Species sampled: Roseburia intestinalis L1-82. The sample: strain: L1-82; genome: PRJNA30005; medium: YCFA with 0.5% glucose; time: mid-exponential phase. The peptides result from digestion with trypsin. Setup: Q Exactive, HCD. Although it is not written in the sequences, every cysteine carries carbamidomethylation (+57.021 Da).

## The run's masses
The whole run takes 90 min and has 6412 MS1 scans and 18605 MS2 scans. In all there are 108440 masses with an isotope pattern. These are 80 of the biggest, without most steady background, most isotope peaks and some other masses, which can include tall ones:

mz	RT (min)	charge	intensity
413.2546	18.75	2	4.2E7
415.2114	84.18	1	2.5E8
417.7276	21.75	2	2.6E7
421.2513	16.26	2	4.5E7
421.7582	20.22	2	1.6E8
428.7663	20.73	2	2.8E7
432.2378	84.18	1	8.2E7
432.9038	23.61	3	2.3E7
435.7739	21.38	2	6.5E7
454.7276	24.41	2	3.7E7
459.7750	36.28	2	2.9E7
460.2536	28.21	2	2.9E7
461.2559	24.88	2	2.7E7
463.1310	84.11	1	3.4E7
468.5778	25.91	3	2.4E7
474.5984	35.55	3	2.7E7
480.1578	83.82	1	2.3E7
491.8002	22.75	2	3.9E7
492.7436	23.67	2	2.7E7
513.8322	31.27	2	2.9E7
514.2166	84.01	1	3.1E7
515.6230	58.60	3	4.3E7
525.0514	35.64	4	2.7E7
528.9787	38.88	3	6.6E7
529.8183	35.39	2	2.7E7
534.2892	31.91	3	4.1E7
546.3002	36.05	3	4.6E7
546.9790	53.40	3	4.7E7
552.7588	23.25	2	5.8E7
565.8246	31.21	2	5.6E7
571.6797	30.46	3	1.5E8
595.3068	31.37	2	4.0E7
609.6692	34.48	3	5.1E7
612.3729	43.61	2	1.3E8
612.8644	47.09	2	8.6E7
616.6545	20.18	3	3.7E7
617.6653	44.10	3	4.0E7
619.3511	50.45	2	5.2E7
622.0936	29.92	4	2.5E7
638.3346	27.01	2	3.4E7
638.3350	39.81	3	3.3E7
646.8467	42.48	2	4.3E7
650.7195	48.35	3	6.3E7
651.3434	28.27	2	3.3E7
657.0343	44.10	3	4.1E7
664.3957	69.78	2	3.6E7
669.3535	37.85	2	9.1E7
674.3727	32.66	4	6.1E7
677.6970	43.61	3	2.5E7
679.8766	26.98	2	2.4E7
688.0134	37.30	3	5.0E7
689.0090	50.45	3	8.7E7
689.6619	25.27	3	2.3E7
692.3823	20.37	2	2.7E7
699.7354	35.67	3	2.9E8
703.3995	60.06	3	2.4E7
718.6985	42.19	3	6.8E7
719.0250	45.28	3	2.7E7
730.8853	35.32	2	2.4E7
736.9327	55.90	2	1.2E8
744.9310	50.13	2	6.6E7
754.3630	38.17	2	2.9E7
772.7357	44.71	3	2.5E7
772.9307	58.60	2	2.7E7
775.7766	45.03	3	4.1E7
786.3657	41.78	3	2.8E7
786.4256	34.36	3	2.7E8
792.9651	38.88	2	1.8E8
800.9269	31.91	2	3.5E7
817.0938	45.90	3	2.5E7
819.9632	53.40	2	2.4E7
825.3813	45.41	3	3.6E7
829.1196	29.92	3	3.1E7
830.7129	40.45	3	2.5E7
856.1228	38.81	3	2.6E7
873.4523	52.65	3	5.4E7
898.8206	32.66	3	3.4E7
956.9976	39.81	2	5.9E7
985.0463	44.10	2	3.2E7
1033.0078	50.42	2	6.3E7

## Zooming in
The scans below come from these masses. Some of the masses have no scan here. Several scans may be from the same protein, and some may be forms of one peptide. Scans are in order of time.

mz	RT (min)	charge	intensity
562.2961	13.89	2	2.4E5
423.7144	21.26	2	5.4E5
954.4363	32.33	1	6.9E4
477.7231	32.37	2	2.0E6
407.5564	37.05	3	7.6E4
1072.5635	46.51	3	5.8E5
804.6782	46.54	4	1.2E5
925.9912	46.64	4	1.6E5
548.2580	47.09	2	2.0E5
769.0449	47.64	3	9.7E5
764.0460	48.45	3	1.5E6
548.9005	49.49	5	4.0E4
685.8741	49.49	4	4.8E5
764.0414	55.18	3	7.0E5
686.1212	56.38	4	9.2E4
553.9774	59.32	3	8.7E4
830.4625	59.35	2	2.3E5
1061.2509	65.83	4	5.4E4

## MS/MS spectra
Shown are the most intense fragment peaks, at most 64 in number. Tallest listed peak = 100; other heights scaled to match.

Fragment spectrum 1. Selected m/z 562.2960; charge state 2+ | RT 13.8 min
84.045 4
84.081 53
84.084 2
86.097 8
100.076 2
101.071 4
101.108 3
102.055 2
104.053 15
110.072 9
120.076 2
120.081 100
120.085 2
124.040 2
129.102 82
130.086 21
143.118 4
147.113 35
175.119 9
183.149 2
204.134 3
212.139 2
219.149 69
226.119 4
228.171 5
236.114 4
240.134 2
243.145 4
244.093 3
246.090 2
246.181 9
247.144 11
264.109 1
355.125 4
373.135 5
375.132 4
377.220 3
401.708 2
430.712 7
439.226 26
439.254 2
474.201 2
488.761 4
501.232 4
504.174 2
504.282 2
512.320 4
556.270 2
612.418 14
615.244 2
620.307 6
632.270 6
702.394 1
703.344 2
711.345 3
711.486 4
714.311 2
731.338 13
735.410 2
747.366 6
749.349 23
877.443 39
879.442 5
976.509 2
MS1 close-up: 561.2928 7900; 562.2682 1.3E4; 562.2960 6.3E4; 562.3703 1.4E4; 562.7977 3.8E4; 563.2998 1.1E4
Fragment assignments: 147.113 y1; 246.181 y2; 377.220 y3; 620.307 y5; 749.349 y6; 877.443 y7; 439.226 y7++; 976.509 y8; 488.761 y8++; 247.144 b2; 504.282 b4; 747.366 b6; 129.102 y1-H2O; 130.086 y1-NH3; 228.171 y2-H2O; 731.338 y6-H2O; 430.712 y7-NH3++; 219.149 a2; 244.093 internal-EN; 355.125 internal-ENE-H2O; 373.135 internal-ENE; 375.132 internal-NEM; 474.201 internal-NEMV; 501.232 internal-KENE; 504.174 internal-ENEM; 84.045 imm. E-H2O; 84.081 imm. K-NH3; 101.108 imm. K; 102.055 imm. E; 104.053 imm. M; 120.081 imm. F
First choice: FVKENEMVK
Posterior probability: 0.99
Next best: none in contention

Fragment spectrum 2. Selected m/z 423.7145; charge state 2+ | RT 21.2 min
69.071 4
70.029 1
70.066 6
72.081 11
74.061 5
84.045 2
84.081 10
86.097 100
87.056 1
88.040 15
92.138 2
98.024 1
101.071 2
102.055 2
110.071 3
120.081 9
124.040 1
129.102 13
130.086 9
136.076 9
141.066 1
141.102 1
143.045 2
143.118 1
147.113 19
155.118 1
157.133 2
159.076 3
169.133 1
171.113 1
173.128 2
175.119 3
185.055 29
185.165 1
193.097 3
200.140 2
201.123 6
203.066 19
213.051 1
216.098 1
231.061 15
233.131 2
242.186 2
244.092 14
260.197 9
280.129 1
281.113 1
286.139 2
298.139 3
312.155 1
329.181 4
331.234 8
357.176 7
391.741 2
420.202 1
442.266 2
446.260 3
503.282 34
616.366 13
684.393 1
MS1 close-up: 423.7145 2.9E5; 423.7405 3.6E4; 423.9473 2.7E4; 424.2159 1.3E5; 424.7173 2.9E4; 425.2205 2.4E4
Fragment assignments: 147.113 y1; 260.197 y2; 331.234 y3; 446.260 y4; 503.282 y5; 616.366 y6; 231.061 b2; 129.102 y1-H2O; 130.086 y1-NH3; 242.186 y2-H2O; 213.051 b2-H2O; 88.040 a1; 203.066 a2; 143.118 internal-IG-CO; 171.113 internal-IG; 244.092 internal-GDA; 286.139 internal-DIG; 357.176 internal-IGDA; 84.081 imm. K-NH3; 86.097 imm. L/I
First choice: DDIGDALK
Posterior probability: 0.99
Next best: none in contention

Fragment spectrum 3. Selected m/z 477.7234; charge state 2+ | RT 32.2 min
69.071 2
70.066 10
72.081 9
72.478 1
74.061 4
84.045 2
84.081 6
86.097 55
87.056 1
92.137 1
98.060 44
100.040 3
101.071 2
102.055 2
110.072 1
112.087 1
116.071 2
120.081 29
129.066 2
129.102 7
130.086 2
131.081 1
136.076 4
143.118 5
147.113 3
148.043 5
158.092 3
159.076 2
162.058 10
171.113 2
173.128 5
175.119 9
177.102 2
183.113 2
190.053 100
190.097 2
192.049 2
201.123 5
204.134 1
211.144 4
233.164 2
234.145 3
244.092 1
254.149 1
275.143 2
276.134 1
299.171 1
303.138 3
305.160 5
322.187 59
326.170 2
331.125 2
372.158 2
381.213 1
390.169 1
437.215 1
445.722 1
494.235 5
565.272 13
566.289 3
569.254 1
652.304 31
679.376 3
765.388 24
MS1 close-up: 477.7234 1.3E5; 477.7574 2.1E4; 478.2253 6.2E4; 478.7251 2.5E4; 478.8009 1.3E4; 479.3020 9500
Fragment assignments: 175.119 y1; 322.187 y2; 437.215 y3; 494.235 y4; 565.272 y5; 652.304 y6; 765.388 y7; 190.053 b1; 303.138 b2; 390.169 b3; 158.092 y1-NH3; 305.160 y2-NH3; 326.170 b3-CH4SO; 372.158 b3-H2O; 569.254 b6-CH4SO; 162.058 a1; 275.143 a2; 445.722 prec-CH4SO++; 101.071 internal-AG-CO; 129.066 internal-AG; 131.081 internal-SA-CO; 159.076 internal-SA; 173.128 internal-IS-CO; 183.113 internal-IS-H2O; 201.123 internal-IS; 244.092 internal-AGD; 331.125 internal-SAGD; 86.097 imm. L/I; 112.087 imm. R-NH3; 120.081 imm. F
First choice: [Acetyl]-M[Oxidation]ISAGDFR
Posterior probability: 0.99
Next best: none in contention

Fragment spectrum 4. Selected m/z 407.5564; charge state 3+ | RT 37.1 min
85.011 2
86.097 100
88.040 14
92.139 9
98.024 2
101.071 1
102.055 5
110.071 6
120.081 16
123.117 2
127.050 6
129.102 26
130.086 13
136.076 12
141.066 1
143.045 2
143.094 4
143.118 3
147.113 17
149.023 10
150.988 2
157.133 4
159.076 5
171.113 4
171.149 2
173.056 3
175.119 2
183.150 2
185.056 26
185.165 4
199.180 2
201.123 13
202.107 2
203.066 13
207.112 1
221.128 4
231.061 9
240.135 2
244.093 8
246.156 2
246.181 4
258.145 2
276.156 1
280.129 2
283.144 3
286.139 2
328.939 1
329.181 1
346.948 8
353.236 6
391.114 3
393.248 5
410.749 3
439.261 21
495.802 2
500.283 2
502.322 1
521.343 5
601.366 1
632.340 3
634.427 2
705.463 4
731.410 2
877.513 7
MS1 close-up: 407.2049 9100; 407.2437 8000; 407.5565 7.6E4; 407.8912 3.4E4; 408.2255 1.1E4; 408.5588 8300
Relative to scan 2, the neutral mass is about 374.23 Da heavier. Shared peaks include scan 2's b2 and y1. Moved by the same mass: scan 2's y2 to 634.427 (y5 here), y3 to 705.463 (y6 here), y5 to 877.513 (y8 here).
Fragment assignments: 147.113 y1; 246.181 y2; 393.248 y3; 521.343 y4; 634.427 y5; 705.463 y6; 353.236 y6++; 410.749 y7++; 877.513 y8; 439.261 y8++; 495.802 y9++; 231.061 b2; 129.102 y1-H2O; 130.086 y1-NH3; 88.040 a1; 203.066 a2; 143.118 internal-IG-CO; 171.113 internal-IG; 173.056 internal-GD; 244.093 internal-GDA; 286.139 internal-DIG; 86.097 imm. L/I; 120.081 imm. F
First choice: DDIGDALKFVK
Posterior probability: 0.99
Next best: none in contention

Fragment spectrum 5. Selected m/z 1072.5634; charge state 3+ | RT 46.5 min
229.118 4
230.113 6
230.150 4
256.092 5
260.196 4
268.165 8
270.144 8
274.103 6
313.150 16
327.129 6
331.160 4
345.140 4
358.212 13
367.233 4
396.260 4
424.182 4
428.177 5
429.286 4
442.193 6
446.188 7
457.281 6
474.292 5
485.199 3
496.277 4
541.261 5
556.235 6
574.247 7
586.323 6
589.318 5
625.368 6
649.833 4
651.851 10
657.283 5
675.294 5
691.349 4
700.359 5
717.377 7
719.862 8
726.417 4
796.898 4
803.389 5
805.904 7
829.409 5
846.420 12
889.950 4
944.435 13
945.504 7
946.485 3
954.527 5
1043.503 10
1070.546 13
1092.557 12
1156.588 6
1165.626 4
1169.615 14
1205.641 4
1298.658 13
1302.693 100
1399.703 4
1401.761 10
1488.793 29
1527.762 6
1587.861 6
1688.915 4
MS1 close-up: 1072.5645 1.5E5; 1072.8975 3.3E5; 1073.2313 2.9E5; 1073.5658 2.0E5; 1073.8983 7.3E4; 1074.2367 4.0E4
Fragment assignments: 260.196 y2; 474.292 y4; 589.318 y5; 717.377 y6; 846.420 y7; 1092.557 y9; 1205.641 y10; 1302.693 y11; 651.851 y11++; 1401.761 y12; 1488.793 y13; 1587.861 y14; 1688.915 y15; 274.103 b3; 345.140 b4; 446.188 b5; 574.247 b7; 675.294 b8; 803.389 b9; 1070.546 b12; 1169.615 b13; 1298.658 b14; 649.833 b14++; 1399.703 b15; 700.359 b15++; 1527.762 b17; 256.092 b3-H2O; 327.129 b4-H2O; 428.177 b5-H2O; 485.199 b6-H2O; 556.235 b7-H2O; 657.283 b8-H2O; 691.349 b15-H2O++; 719.862 b16-H2O++; 805.904 b18-H2O++; 229.118 internal-VE; 230.113 internal-ATG; 230.150 internal-TK; 268.165 internal-PAV; 331.160 internal-TATG; 358.212 internal-PLF; 367.233 internal-PAVV; 396.260 internal-KPAV; 457.281 internal-VPLF; 496.277 internal-PAVVE; 586.323 internal-PLFVE
First choice: GDTATGATKPAVVETGATVSVPLFVEQDDVIK
Posterior probability: 0.99
Next best: none in contention

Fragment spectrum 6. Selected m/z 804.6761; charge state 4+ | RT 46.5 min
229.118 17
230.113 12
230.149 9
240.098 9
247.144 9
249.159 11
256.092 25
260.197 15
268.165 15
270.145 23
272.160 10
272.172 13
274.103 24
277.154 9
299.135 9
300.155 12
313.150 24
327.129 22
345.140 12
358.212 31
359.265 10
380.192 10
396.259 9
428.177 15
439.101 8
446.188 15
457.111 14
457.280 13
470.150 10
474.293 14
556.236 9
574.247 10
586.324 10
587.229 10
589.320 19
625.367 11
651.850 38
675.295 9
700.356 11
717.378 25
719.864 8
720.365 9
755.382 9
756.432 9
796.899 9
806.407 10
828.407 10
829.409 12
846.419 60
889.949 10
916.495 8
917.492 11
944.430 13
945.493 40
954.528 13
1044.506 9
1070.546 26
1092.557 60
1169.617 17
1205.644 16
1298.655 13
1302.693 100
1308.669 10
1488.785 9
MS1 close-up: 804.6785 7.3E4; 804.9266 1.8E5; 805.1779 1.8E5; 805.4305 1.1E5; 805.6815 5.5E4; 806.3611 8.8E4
Same neutral mass as scan 5, at another charge and at about the same time. Recurring here: scan 5's y5, y6, y7, y9, y10, y11, y11++ and y13.
Fragment assignments: 260.197 y2; 359.265 y3; 474.293 y4; 589.320 y5; 717.378 y6; 846.419 y7; 945.493 y8; 1092.557 y9; 1205.644 y10; 1302.693 y11; 651.850 y11++; 1488.785 y13; 274.103 b3; 345.140 b4; 446.188 b5; 574.247 b7; 675.295 b8; 1070.546 b12; 1169.617 b13; 1298.655 b14; 700.356 b15++; 828.407 y7-H2O; 256.092 b3-H2O; 327.129 b4-H2O; 428.177 b5-H2O; 556.236 b7-H2O; 719.864 b16-H2O++; 755.382 b17-H2O++; 229.118 internal-VE; 230.113 internal-ATG; 230.149 internal-TK; 247.144 internal-FV; 268.165 internal-PAV; 272.160 internal-ATV; 358.212 internal-PLF; 396.259 internal-KPAV; 457.280 internal-VPLF; 586.324 internal-PLFVE; 720.365 b16-H2O++ M+1
First choice: GDTATGATKPAVVETGATVSVPLFVEQDDVIK
Posterior probability: 0.99
Next best: none in contention

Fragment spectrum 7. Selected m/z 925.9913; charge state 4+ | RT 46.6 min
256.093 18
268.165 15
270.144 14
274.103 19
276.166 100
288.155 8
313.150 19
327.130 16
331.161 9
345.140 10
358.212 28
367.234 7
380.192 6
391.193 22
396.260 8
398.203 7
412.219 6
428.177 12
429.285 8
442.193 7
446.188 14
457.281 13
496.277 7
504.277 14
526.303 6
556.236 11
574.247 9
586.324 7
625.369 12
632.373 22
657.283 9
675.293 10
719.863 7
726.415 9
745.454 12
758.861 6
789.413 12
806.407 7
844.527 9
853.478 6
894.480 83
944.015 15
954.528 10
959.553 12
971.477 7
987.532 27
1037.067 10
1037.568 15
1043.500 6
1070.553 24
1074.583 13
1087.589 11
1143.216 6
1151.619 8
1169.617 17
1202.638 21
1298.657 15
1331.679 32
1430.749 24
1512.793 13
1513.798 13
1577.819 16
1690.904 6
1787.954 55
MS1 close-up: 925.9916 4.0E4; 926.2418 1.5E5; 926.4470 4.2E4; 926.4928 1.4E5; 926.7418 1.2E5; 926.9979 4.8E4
Against scan 6, this peptide measures about 485.26 Da heavier. The peaks in common include scan 6's b3, b4, b5, b7, b8, b12, b13 and b14. Moved by the same mass: scan 6's y2 to 745.454 (y6 here), y3 to 844.527 (y7 here), y4 to 959.553 (y8 here), y5 to 1074.583 (y9 here), y6 to 1202.638 (y10 here).
Fragment assignments: 276.166 y2; 391.193 y3; 504.277 y4; 632.373 y5; 745.454 y6; 844.527 y7; 959.553 y8; 1074.583 y9; 1202.638 y10; 1331.679 y11; 1430.749 y12; 1577.819 y13; 789.413 y13++; 1690.904 y14; 1787.954 y15; 894.480 y15++; 944.015 y16++; 987.532 y17++; 1037.067 y18++; 1087.589 y19++; 1151.619 y21++; 274.103 b3; 345.140 b4; 446.188 b5; 574.247 b7; 675.293 b8; 971.477 b11; 1070.553 b12; 1169.617 b13; 1298.657 b14; 256.093 b3-H2O; 327.130 b4-H2O; 428.177 b5-H2O; 556.236 b7-H2O; 657.283 b8-H2O; 719.863 b16-H2O++; 268.165 internal-PAV; 270.144 internal-TVS-H2O; 288.155 internal-TVS; 331.161 internal-TATG; 358.212 internal-PLF; 367.234 internal-PAVV; 396.260 internal-KPAV; 457.281 internal-VPLF; 496.277 internal-PAVVE; 586.324 internal-PLFVE; 1037.568 y18++ M+1
First choice: GDTATGATKPAVVETGATVSVPLFVEQDDVIKIDTR
Posterior probability: 0.99
Next best: none in contention

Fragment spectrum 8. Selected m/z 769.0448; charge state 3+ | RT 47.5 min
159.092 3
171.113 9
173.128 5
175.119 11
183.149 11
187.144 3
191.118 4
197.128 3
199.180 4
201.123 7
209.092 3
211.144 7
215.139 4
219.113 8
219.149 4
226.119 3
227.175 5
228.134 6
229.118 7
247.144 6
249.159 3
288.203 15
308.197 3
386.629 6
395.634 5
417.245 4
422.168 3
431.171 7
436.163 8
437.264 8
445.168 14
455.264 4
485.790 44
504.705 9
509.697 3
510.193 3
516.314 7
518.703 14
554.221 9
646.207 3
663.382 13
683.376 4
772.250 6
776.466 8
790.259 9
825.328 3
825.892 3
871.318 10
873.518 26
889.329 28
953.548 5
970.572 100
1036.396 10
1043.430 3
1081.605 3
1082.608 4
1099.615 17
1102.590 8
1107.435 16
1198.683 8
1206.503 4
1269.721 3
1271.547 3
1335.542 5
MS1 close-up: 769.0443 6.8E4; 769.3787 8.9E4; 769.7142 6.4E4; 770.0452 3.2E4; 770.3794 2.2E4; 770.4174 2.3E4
Fragment assignments: 175.119 y1; 288.203 y2; 417.245 y3; 516.314 y4; 663.382 y5; 776.466 y6; 873.518 y7; 437.264 y7++; 970.572 y8; 485.790 y8++; 1099.615 y9; 1198.683 y10; 1269.721 y11; 646.207 b5; 790.259 b7; 395.634 b7++; 889.329 b8; 445.168 b8++; 1036.396 b9; 518.703 b9++; 1107.435 b10; 554.221 b10++; 1206.503 b11; 1335.542 b12; 953.548 y8-NH3; 1081.605 y9-H2O; 772.250 b7-H2O; 386.629 b7-H2O++; 825.328 b8-CH4SO; 871.318 b8-H2O; 436.163 b8-H2O++; 509.697 b9-H2O++; 510.193 b9-NH3++; 1043.430 b10-CH4SO; 1271.547 b12-CH4SO; 171.113 internal-AV; 183.149 internal-PL-CO; 191.118 internal-FA-CO; 201.123 internal-VE-CO; 211.144 internal-PL; 219.113 internal-FA; 219.149 internal-VF-CO; 229.118 internal-VE; 247.144 internal-VF; 308.197 internal-PPL; 455.264 internal-PPLF; 683.376 internal-PPLFVE; 1082.608 y9-H2O M+1
First choice: M[Oxidation]CSHNGSVFAVEPPLFVELR
Posterior probability: 0.99
Next best: none in contention

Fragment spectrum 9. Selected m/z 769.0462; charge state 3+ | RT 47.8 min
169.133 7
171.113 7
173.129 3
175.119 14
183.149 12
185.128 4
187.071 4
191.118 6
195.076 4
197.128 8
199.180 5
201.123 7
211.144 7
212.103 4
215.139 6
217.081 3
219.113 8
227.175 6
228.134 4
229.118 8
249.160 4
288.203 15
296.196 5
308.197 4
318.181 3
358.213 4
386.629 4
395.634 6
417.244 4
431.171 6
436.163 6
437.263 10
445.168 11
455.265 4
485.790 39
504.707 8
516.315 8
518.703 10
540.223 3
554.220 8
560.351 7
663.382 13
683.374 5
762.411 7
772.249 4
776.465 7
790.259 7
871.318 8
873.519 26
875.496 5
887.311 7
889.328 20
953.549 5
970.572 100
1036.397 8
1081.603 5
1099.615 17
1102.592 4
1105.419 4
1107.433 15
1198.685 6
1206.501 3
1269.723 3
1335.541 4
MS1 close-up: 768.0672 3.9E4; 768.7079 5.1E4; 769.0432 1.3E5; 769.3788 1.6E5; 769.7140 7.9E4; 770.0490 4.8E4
The same precursor as scan 8 and at about the same time. The peaks in common include scan 8's y6, y7, y7++, y8, y8++, y9, y10 and y11.
Fragment assignments: 175.119 y1; 288.203 y2; 417.244 y3; 516.315 y4; 663.382 y5; 776.465 y6; 873.519 y7; 437.263 y7++; 970.572 y8; 485.790 y8++; 1099.615 y9; 1198.685 y10; 1269.723 y11; 790.259 b7; 395.634 b7++; 889.328 b8; 445.168 b8++; 1036.397 b9; 518.703 b9++; 1107.433 b10; 554.220 b10++; 1206.501 b11; 1335.541 b12; 953.549 y8-NH3; 1081.603 y9-H2O; 772.249 b7-H2O; 386.629 b7-H2O++; 871.318 b8-H2O; 436.163 b8-H2O++; 171.113 internal-AV; 183.149 internal-PL-CO; 191.118 internal-FA-CO; 201.123 internal-VE-CO; 211.144 internal-PL; 219.113 internal-FA; 229.118 internal-VE; 308.197 internal-PPL; 318.181 internal-VFA; 358.213 internal-PLF; 455.265 internal-PPLF; 683.374 internal-PPLFVE
First choice: M[Oxidation]CSHNGSVFAVEPPLFVELR
Posterior probability: 0.99
Next best: none in contention

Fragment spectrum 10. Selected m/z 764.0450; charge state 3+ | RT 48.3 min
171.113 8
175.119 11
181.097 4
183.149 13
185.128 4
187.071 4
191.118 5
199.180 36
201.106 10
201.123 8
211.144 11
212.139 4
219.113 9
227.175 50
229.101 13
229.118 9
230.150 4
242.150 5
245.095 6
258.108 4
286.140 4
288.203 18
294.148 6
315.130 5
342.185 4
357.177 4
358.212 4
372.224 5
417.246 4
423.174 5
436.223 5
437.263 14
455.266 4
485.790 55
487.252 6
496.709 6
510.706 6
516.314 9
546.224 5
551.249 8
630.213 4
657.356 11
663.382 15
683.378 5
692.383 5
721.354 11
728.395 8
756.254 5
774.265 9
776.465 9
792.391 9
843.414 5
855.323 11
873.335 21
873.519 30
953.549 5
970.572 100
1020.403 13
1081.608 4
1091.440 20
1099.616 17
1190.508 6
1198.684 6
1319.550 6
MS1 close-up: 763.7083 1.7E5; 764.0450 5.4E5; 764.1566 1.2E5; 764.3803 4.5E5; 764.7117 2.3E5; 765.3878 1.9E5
Fragment assignments: 175.119 y1; 288.203 y2; 417.246 y3; 516.314 y4; 663.382 y5; 776.465 y6; 873.519 y7; 437.263 y7++; 970.572 y8; 485.790 y8++; 1099.616 y9; 1198.684 y10; 630.213 b5; 774.265 b7; 873.335 b8; 1020.403 b9; 510.706 b9++; 1091.440 b10; 546.224 b10++; 1190.508 b11; 1319.550 b12; 953.549 y8-NH3; 1081.608 y9-H2O; 756.254 b7-H2O; 855.323 b8-H2O; 171.113 internal-AV; 183.149 internal-PL-CO; 191.118 internal-FA-CO; 201.123 internal-VE-CO; 211.144 internal-PL; 219.113 internal-FA; 229.118 internal-VE; 358.212 internal-PLF; 455.266 internal-PPLF; 683.378 internal-PPLFVE
First choice: MCSHNGSVFAVEPPLFVELR at M+1
Posterior probability: 0.99
Next best: none in contention

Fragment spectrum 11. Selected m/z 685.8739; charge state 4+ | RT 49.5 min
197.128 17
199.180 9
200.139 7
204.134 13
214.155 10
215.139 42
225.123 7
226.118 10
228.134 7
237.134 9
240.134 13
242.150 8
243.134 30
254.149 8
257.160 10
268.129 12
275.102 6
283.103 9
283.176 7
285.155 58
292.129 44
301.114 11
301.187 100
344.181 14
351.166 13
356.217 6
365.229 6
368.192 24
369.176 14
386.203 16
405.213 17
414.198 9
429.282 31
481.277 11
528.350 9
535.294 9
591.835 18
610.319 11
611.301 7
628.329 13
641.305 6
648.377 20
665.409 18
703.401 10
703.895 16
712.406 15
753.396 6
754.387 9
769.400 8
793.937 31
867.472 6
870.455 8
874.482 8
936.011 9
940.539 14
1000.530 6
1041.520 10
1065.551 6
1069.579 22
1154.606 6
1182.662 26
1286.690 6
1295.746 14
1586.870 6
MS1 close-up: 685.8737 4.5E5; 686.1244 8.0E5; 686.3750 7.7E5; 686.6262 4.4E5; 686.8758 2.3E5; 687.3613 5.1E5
Fragment assignments: 204.134 y2; 301.187 y3; 429.282 y4; 528.350 y5; 665.409 y6; 940.539 y8; 1069.579 y9; 535.294 y9++; 1182.662 y10; 591.835 y10++; 1295.746 y11; 648.377 y11++; 712.406 y12++; 1586.870 y13; 793.937 y13++; 936.011 y16++; 1000.530 y17++; 285.155 b3; 386.203 b4; 628.329 b6; 870.455 b8; 1041.520 b10; 1154.606 b11; 283.176 y3-H2O; 703.401 y12-H2O++; 703.895 y12-NH3++; 268.129 b3-NH3; 368.192 b4-H2O; 369.176 b4-NH3; 481.277 b5-H2O; 610.319 b6-H2O; 611.301 b6-NH3; 257.160 a3; 197.128 internal-IT-H2O; 200.139 internal-NI-CO; 214.155 internal-QI-CO; 215.139 internal-IT; 225.123 internal-IE-H2O; 228.134 internal-NI; 237.134 internal-HV; 242.150 internal-QI; 243.134 internal-IE; 283.103 internal-EGN-H2O; 292.129 internal-YQ; 301.114 internal-EGN; 344.181 internal-TIE; 356.217 internal-IEL; 365.229 internal-HVK; 405.213 internal-IYQ; 414.198 internal-LEGN
First choice: NGITIELEGNIYQIIEFQHVKPGK
Posterior probability: 0.99
Next best: none in contention

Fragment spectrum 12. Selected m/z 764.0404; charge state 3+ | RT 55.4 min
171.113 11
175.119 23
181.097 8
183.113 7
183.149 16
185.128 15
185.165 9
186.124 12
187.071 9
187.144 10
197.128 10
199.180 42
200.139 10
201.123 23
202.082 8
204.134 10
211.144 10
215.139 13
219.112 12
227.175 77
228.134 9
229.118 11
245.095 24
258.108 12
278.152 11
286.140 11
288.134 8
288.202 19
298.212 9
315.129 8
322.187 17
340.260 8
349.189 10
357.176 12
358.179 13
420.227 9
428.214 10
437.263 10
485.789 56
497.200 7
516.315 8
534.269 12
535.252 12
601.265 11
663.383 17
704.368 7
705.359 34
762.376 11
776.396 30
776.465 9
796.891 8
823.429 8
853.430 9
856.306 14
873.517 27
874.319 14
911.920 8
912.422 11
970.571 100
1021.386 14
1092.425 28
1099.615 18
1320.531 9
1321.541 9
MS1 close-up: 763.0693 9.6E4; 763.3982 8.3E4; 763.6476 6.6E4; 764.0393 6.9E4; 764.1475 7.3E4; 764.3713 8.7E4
Against scan 8, this peptide measures about 15.01 Da lighter. Shared peaks include that scan's y4, y5, y6, y7, y7++, y8, y8++ and y9. Moved by the same mass: that scan's b8 to 874.319, b9 to 1021.386, b10 to 1092.425, b12 to 1320.531.
Fragment assignments: 175.119 y1; 288.202 y2; 516.315 y4; 663.383 y5; 776.465 y6; 873.517 y7; 437.263 y7++; 970.571 y8; 485.789 y8++; 1099.615 y9; 874.319 b8; 1021.386 b9; 1092.425 b10; 1320.531 b12; 856.306 b8-H2O; 1321.541 b12 M+1
First choice: MCSHN[Deamidated]GSVFAVEPPLFVELR
Posterior probability: 0.90
Next best: none in contention

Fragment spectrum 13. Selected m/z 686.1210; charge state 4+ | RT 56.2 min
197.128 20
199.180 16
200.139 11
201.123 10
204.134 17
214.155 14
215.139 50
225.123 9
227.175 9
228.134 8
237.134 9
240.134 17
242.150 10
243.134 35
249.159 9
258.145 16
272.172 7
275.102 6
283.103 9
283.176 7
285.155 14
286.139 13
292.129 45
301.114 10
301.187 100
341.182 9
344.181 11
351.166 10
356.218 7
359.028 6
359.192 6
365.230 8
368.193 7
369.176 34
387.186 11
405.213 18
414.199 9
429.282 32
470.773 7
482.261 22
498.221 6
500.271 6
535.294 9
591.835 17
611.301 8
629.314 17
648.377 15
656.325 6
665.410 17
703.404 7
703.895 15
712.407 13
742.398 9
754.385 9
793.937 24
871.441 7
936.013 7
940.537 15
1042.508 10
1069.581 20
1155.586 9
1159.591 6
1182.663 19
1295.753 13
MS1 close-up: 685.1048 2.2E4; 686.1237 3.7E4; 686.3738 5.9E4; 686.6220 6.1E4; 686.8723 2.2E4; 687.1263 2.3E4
Against scan 11, this peptide measures about 0.99 Da heavier. Shared peaks include scan 11's y9++, y10, y10++, y11, y11++, y12++, y13++ and y16++. Shifted by that mass: that scan's b3 to 286.139, b4 to 387.186, b6 to 629.314, b8 to 871.441, b10 to 1042.508.
Fragment assignments: 204.134 y2; 301.187 y3; 429.282 y4; 665.410 y6; 940.537 y8; 470.773 y8++; 1069.581 y9; 535.294 y9++; 1182.663 y10; 591.835 y10++; 1295.753 y11; 648.377 y11++; 712.407 y12++; 793.937 y13++; 936.013 y16++; 286.139 b3; 387.186 b4; 500.271 b5; 629.314 b6; 742.398 b7; 871.441 b8; 1042.508 b10; 1155.586 b11; 283.176 y3-H2O; 703.404 y12-H2O++; 703.895 y12-NH3++; 369.176 b4-H2O; 482.261 b5-H2O; 611.301 b6-H2O; 258.145 a3; 359.192 a4; 197.128 internal-IT-H2O; 199.180 internal-II-CO; 200.139 internal-NI-CO; 214.155 internal-QI-CO; 215.139 internal-IT; 225.123 internal-IE-H2O; 227.175 internal-II; 228.134 internal-NI; 237.134 internal-HV; 242.150 internal-QI; 243.134 internal-IE; 283.103 internal-EGN-H2O; 285.155 internal-GNI; 292.129 internal-YQ; 301.114 internal-EGN; 344.181 internal-TIE; 356.218 internal-IEL; 365.230 internal-HVK; 405.213 internal-IYQ; 414.199 internal-LEGN
First choice: N[Deamidated]GITIELEGNIYQIIEFQHVKPGK
Posterior probability: 0.98
Next best: none in contention

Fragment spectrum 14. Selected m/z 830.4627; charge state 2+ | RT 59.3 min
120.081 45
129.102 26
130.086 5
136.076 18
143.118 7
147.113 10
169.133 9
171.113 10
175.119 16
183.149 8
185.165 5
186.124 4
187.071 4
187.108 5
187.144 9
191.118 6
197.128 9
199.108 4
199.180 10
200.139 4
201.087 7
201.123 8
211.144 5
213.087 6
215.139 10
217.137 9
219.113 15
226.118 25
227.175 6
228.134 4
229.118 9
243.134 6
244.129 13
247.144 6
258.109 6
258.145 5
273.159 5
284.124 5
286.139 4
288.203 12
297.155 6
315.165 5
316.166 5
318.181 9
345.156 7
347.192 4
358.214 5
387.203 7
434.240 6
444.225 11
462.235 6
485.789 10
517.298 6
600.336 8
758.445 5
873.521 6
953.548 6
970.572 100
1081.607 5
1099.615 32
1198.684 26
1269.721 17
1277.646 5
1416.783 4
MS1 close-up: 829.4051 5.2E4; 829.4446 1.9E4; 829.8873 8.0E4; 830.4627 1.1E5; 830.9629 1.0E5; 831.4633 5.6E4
Relative to scan 12, the neutral mass is about 630.19 Da lighter. Shared peaks include that scan's y1, y2, y7, y8, y8++ and y9. Moved by the same mass: that scan's b8 to 244.129 (b3 here), b10 to 462.235 (b5 here).
Fragment assignments: 175.119 y1; 288.203 y2; 873.521 y7; 970.572 y8; 485.789 y8++; 1099.615 y9; 1198.684 y10; 1269.721 y11; 1416.783 y12; 244.129 b3; 462.235 b5; 953.548 y8-NH3; 1081.607 y9-H2O; 226.118 b3-H2O; 444.225 b5-H2O; 434.240 a5; 143.118 internal-AV-CO; 171.113 internal-AV; 183.149 internal-PL-CO; 187.108 internal-SV; 191.118 internal-FA-CO; 201.123 internal-VE-CO; 211.144 internal-PL; 215.139 internal-EL-CO; 219.113 internal-FA; 229.118 internal-VE; 243.134 internal-EL; 247.144 internal-VF; 318.181 internal-VFA; 358.214 internal-PLF; 120.081 imm. F
First choice: GSVFAVEPPLFVELR
Posterior probability: 0.99
Next best: none in contention

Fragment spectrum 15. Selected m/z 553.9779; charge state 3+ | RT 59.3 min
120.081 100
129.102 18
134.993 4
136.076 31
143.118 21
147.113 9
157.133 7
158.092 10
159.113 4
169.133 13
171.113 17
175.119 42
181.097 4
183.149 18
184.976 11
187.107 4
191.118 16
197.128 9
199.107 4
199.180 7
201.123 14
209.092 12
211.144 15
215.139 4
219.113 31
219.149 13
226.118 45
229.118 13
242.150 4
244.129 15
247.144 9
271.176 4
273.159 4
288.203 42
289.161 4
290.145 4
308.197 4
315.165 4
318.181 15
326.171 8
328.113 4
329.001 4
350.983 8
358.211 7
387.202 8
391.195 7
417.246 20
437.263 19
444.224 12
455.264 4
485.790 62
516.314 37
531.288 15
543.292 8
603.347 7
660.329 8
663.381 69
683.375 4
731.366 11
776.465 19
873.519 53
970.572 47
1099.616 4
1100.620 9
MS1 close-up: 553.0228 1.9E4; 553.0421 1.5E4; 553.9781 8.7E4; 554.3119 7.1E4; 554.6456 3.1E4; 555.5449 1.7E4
Same neutral mass as scan 14, at another charge and at about the same time. The peaks in common include scan 14's b3, y1, y2, y7, y8, y8++ and y9.
Fragment assignments: 175.119 y1; 288.203 y2; 417.246 y3; 516.314 y4; 663.381 y5; 776.465 y6; 873.519 y7; 437.263 y7++; 970.572 y8; 485.790 y8++; 1099.616 y9; 244.129 b3; 391.195 b4; 158.092 y1-NH3; 271.176 y2-NH3; 226.118 b3-H2O; 444.224 b5-H2O; 543.292 b6-H2O; 143.118 internal-AV-CO; 159.113 internal-SV-CO; 171.113 internal-AV; 183.149 internal-PL-CO; 187.107 internal-SV; 191.118 internal-FA-CO; 201.123 internal-VE-CO; 211.144 internal-PL; 219.113 internal-FA; 219.149 internal-VF-CO; 229.118 internal-VE; 247.144 internal-VF; 308.197 internal-PPL; 318.181 internal-VFA; 326.171 internal-VEP; 358.211 internal-PLF; 455.264 internal-PPLF; 683.375 internal-PPLFVE; 120.081 imm. F
First choice: GSVFAVEPPLFVELR
Posterior probability: 0.99
Next best: none in contention

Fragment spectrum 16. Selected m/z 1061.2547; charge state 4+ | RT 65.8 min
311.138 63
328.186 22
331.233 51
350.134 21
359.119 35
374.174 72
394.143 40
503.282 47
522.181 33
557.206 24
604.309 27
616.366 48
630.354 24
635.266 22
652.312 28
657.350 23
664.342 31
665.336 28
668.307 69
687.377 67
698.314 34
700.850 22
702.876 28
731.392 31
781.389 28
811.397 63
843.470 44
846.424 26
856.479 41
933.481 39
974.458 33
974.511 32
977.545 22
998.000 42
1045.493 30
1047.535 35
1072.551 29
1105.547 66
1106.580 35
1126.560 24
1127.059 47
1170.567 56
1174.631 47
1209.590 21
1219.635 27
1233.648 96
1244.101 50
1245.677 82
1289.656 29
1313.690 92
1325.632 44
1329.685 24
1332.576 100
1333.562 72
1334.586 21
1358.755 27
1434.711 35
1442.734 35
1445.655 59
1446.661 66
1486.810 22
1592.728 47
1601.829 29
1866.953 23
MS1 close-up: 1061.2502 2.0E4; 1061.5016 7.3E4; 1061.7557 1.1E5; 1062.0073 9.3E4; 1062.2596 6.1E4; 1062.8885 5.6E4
Relative to scan 2, this peptide measures about 3395.58 Da heavier. The peaks in common include that scan's y3, y5 and y6.
Fragment assignments: 331.233 y3; 503.282 y5; 616.366 y6; 731.392 y7; 846.424 y8; 974.511 y9; 1174.631 y11; 1245.677 y12; 1358.755 y13; 1486.810 y14; 1601.829 y15; 933.481 y17++; 998.000 y18++; 1047.535 y19++; 1170.567 y21++; 1244.101 y22++; 1325.632 y23++; 698.314 b5; 811.397 b6; 974.458 b7; 1045.493 b8; 1332.576 b11; 1445.655 b12; 1592.728 b13; 311.138 internal-FY; 350.134 internal-YAD; 359.119 internal-ADGD; 394.143 internal-FMD; 557.206 internal-YFMD; 1446.661 b12 M+1
First choice: KDYQYLYADGDLFYFMDVETYDQIALSKDDIGDALK
Posterior probability: 0.99
Next best: none in contention

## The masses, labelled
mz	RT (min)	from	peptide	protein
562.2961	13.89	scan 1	FVKENEMVK	efp
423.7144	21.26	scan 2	DDIGDALK	efp
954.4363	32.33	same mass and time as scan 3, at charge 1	[Acetyl]-M[Oxidation]ISAGDFR	efp
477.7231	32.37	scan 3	[Acetyl]-M[Oxidation]ISAGDFR	efp
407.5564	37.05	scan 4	DDIGDALKFVK	efp
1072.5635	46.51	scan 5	GDTATGATKPAVVETGATVSVPLFVEQDDVIK	efp
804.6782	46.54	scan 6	GDTATGATKPAVVETGATVSVPLFVEQDDVIK	efp
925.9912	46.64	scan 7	GDTATGATKPAVVETGATVSVPLFVEQDDVIKIDTR	efp
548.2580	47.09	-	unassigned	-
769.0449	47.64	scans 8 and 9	M[Oxidation]CSHNGSVFAVEPPLFVELR	efp
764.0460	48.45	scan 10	MCSHNGSVFAVEPPLFVELR at M+1	efp
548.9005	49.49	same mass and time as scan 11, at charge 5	NGITIELEGNIYQIIEFQHVKPGK	efp
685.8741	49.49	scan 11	NGITIELEGNIYQIIEFQHVKPGK	efp
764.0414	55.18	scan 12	MCSHN[Deamidated]GSVFAVEPPLFVELR	efp
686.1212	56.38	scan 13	N[Deamidated]GITIELEGNIYQIIEFQHVKPGK	efp
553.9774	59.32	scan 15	GSVFAVEPPLFVELR	efp
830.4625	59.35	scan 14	GSVFAVEPPLFVELR	efp
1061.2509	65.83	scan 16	KDYQYLYADGDLFYFMDVETYDQIALSKDDIGDALK	efp

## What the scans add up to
- Scans 1, 2, 3, 4, 5, 6, 7, 8, 9, 10, 11, 12, 13, 14, 15 and 16: 10 peptides of Elongation factor P (efp, C7GF78). These scans cover residues 1-32, 68-132 and 142-177 of its 185 residues.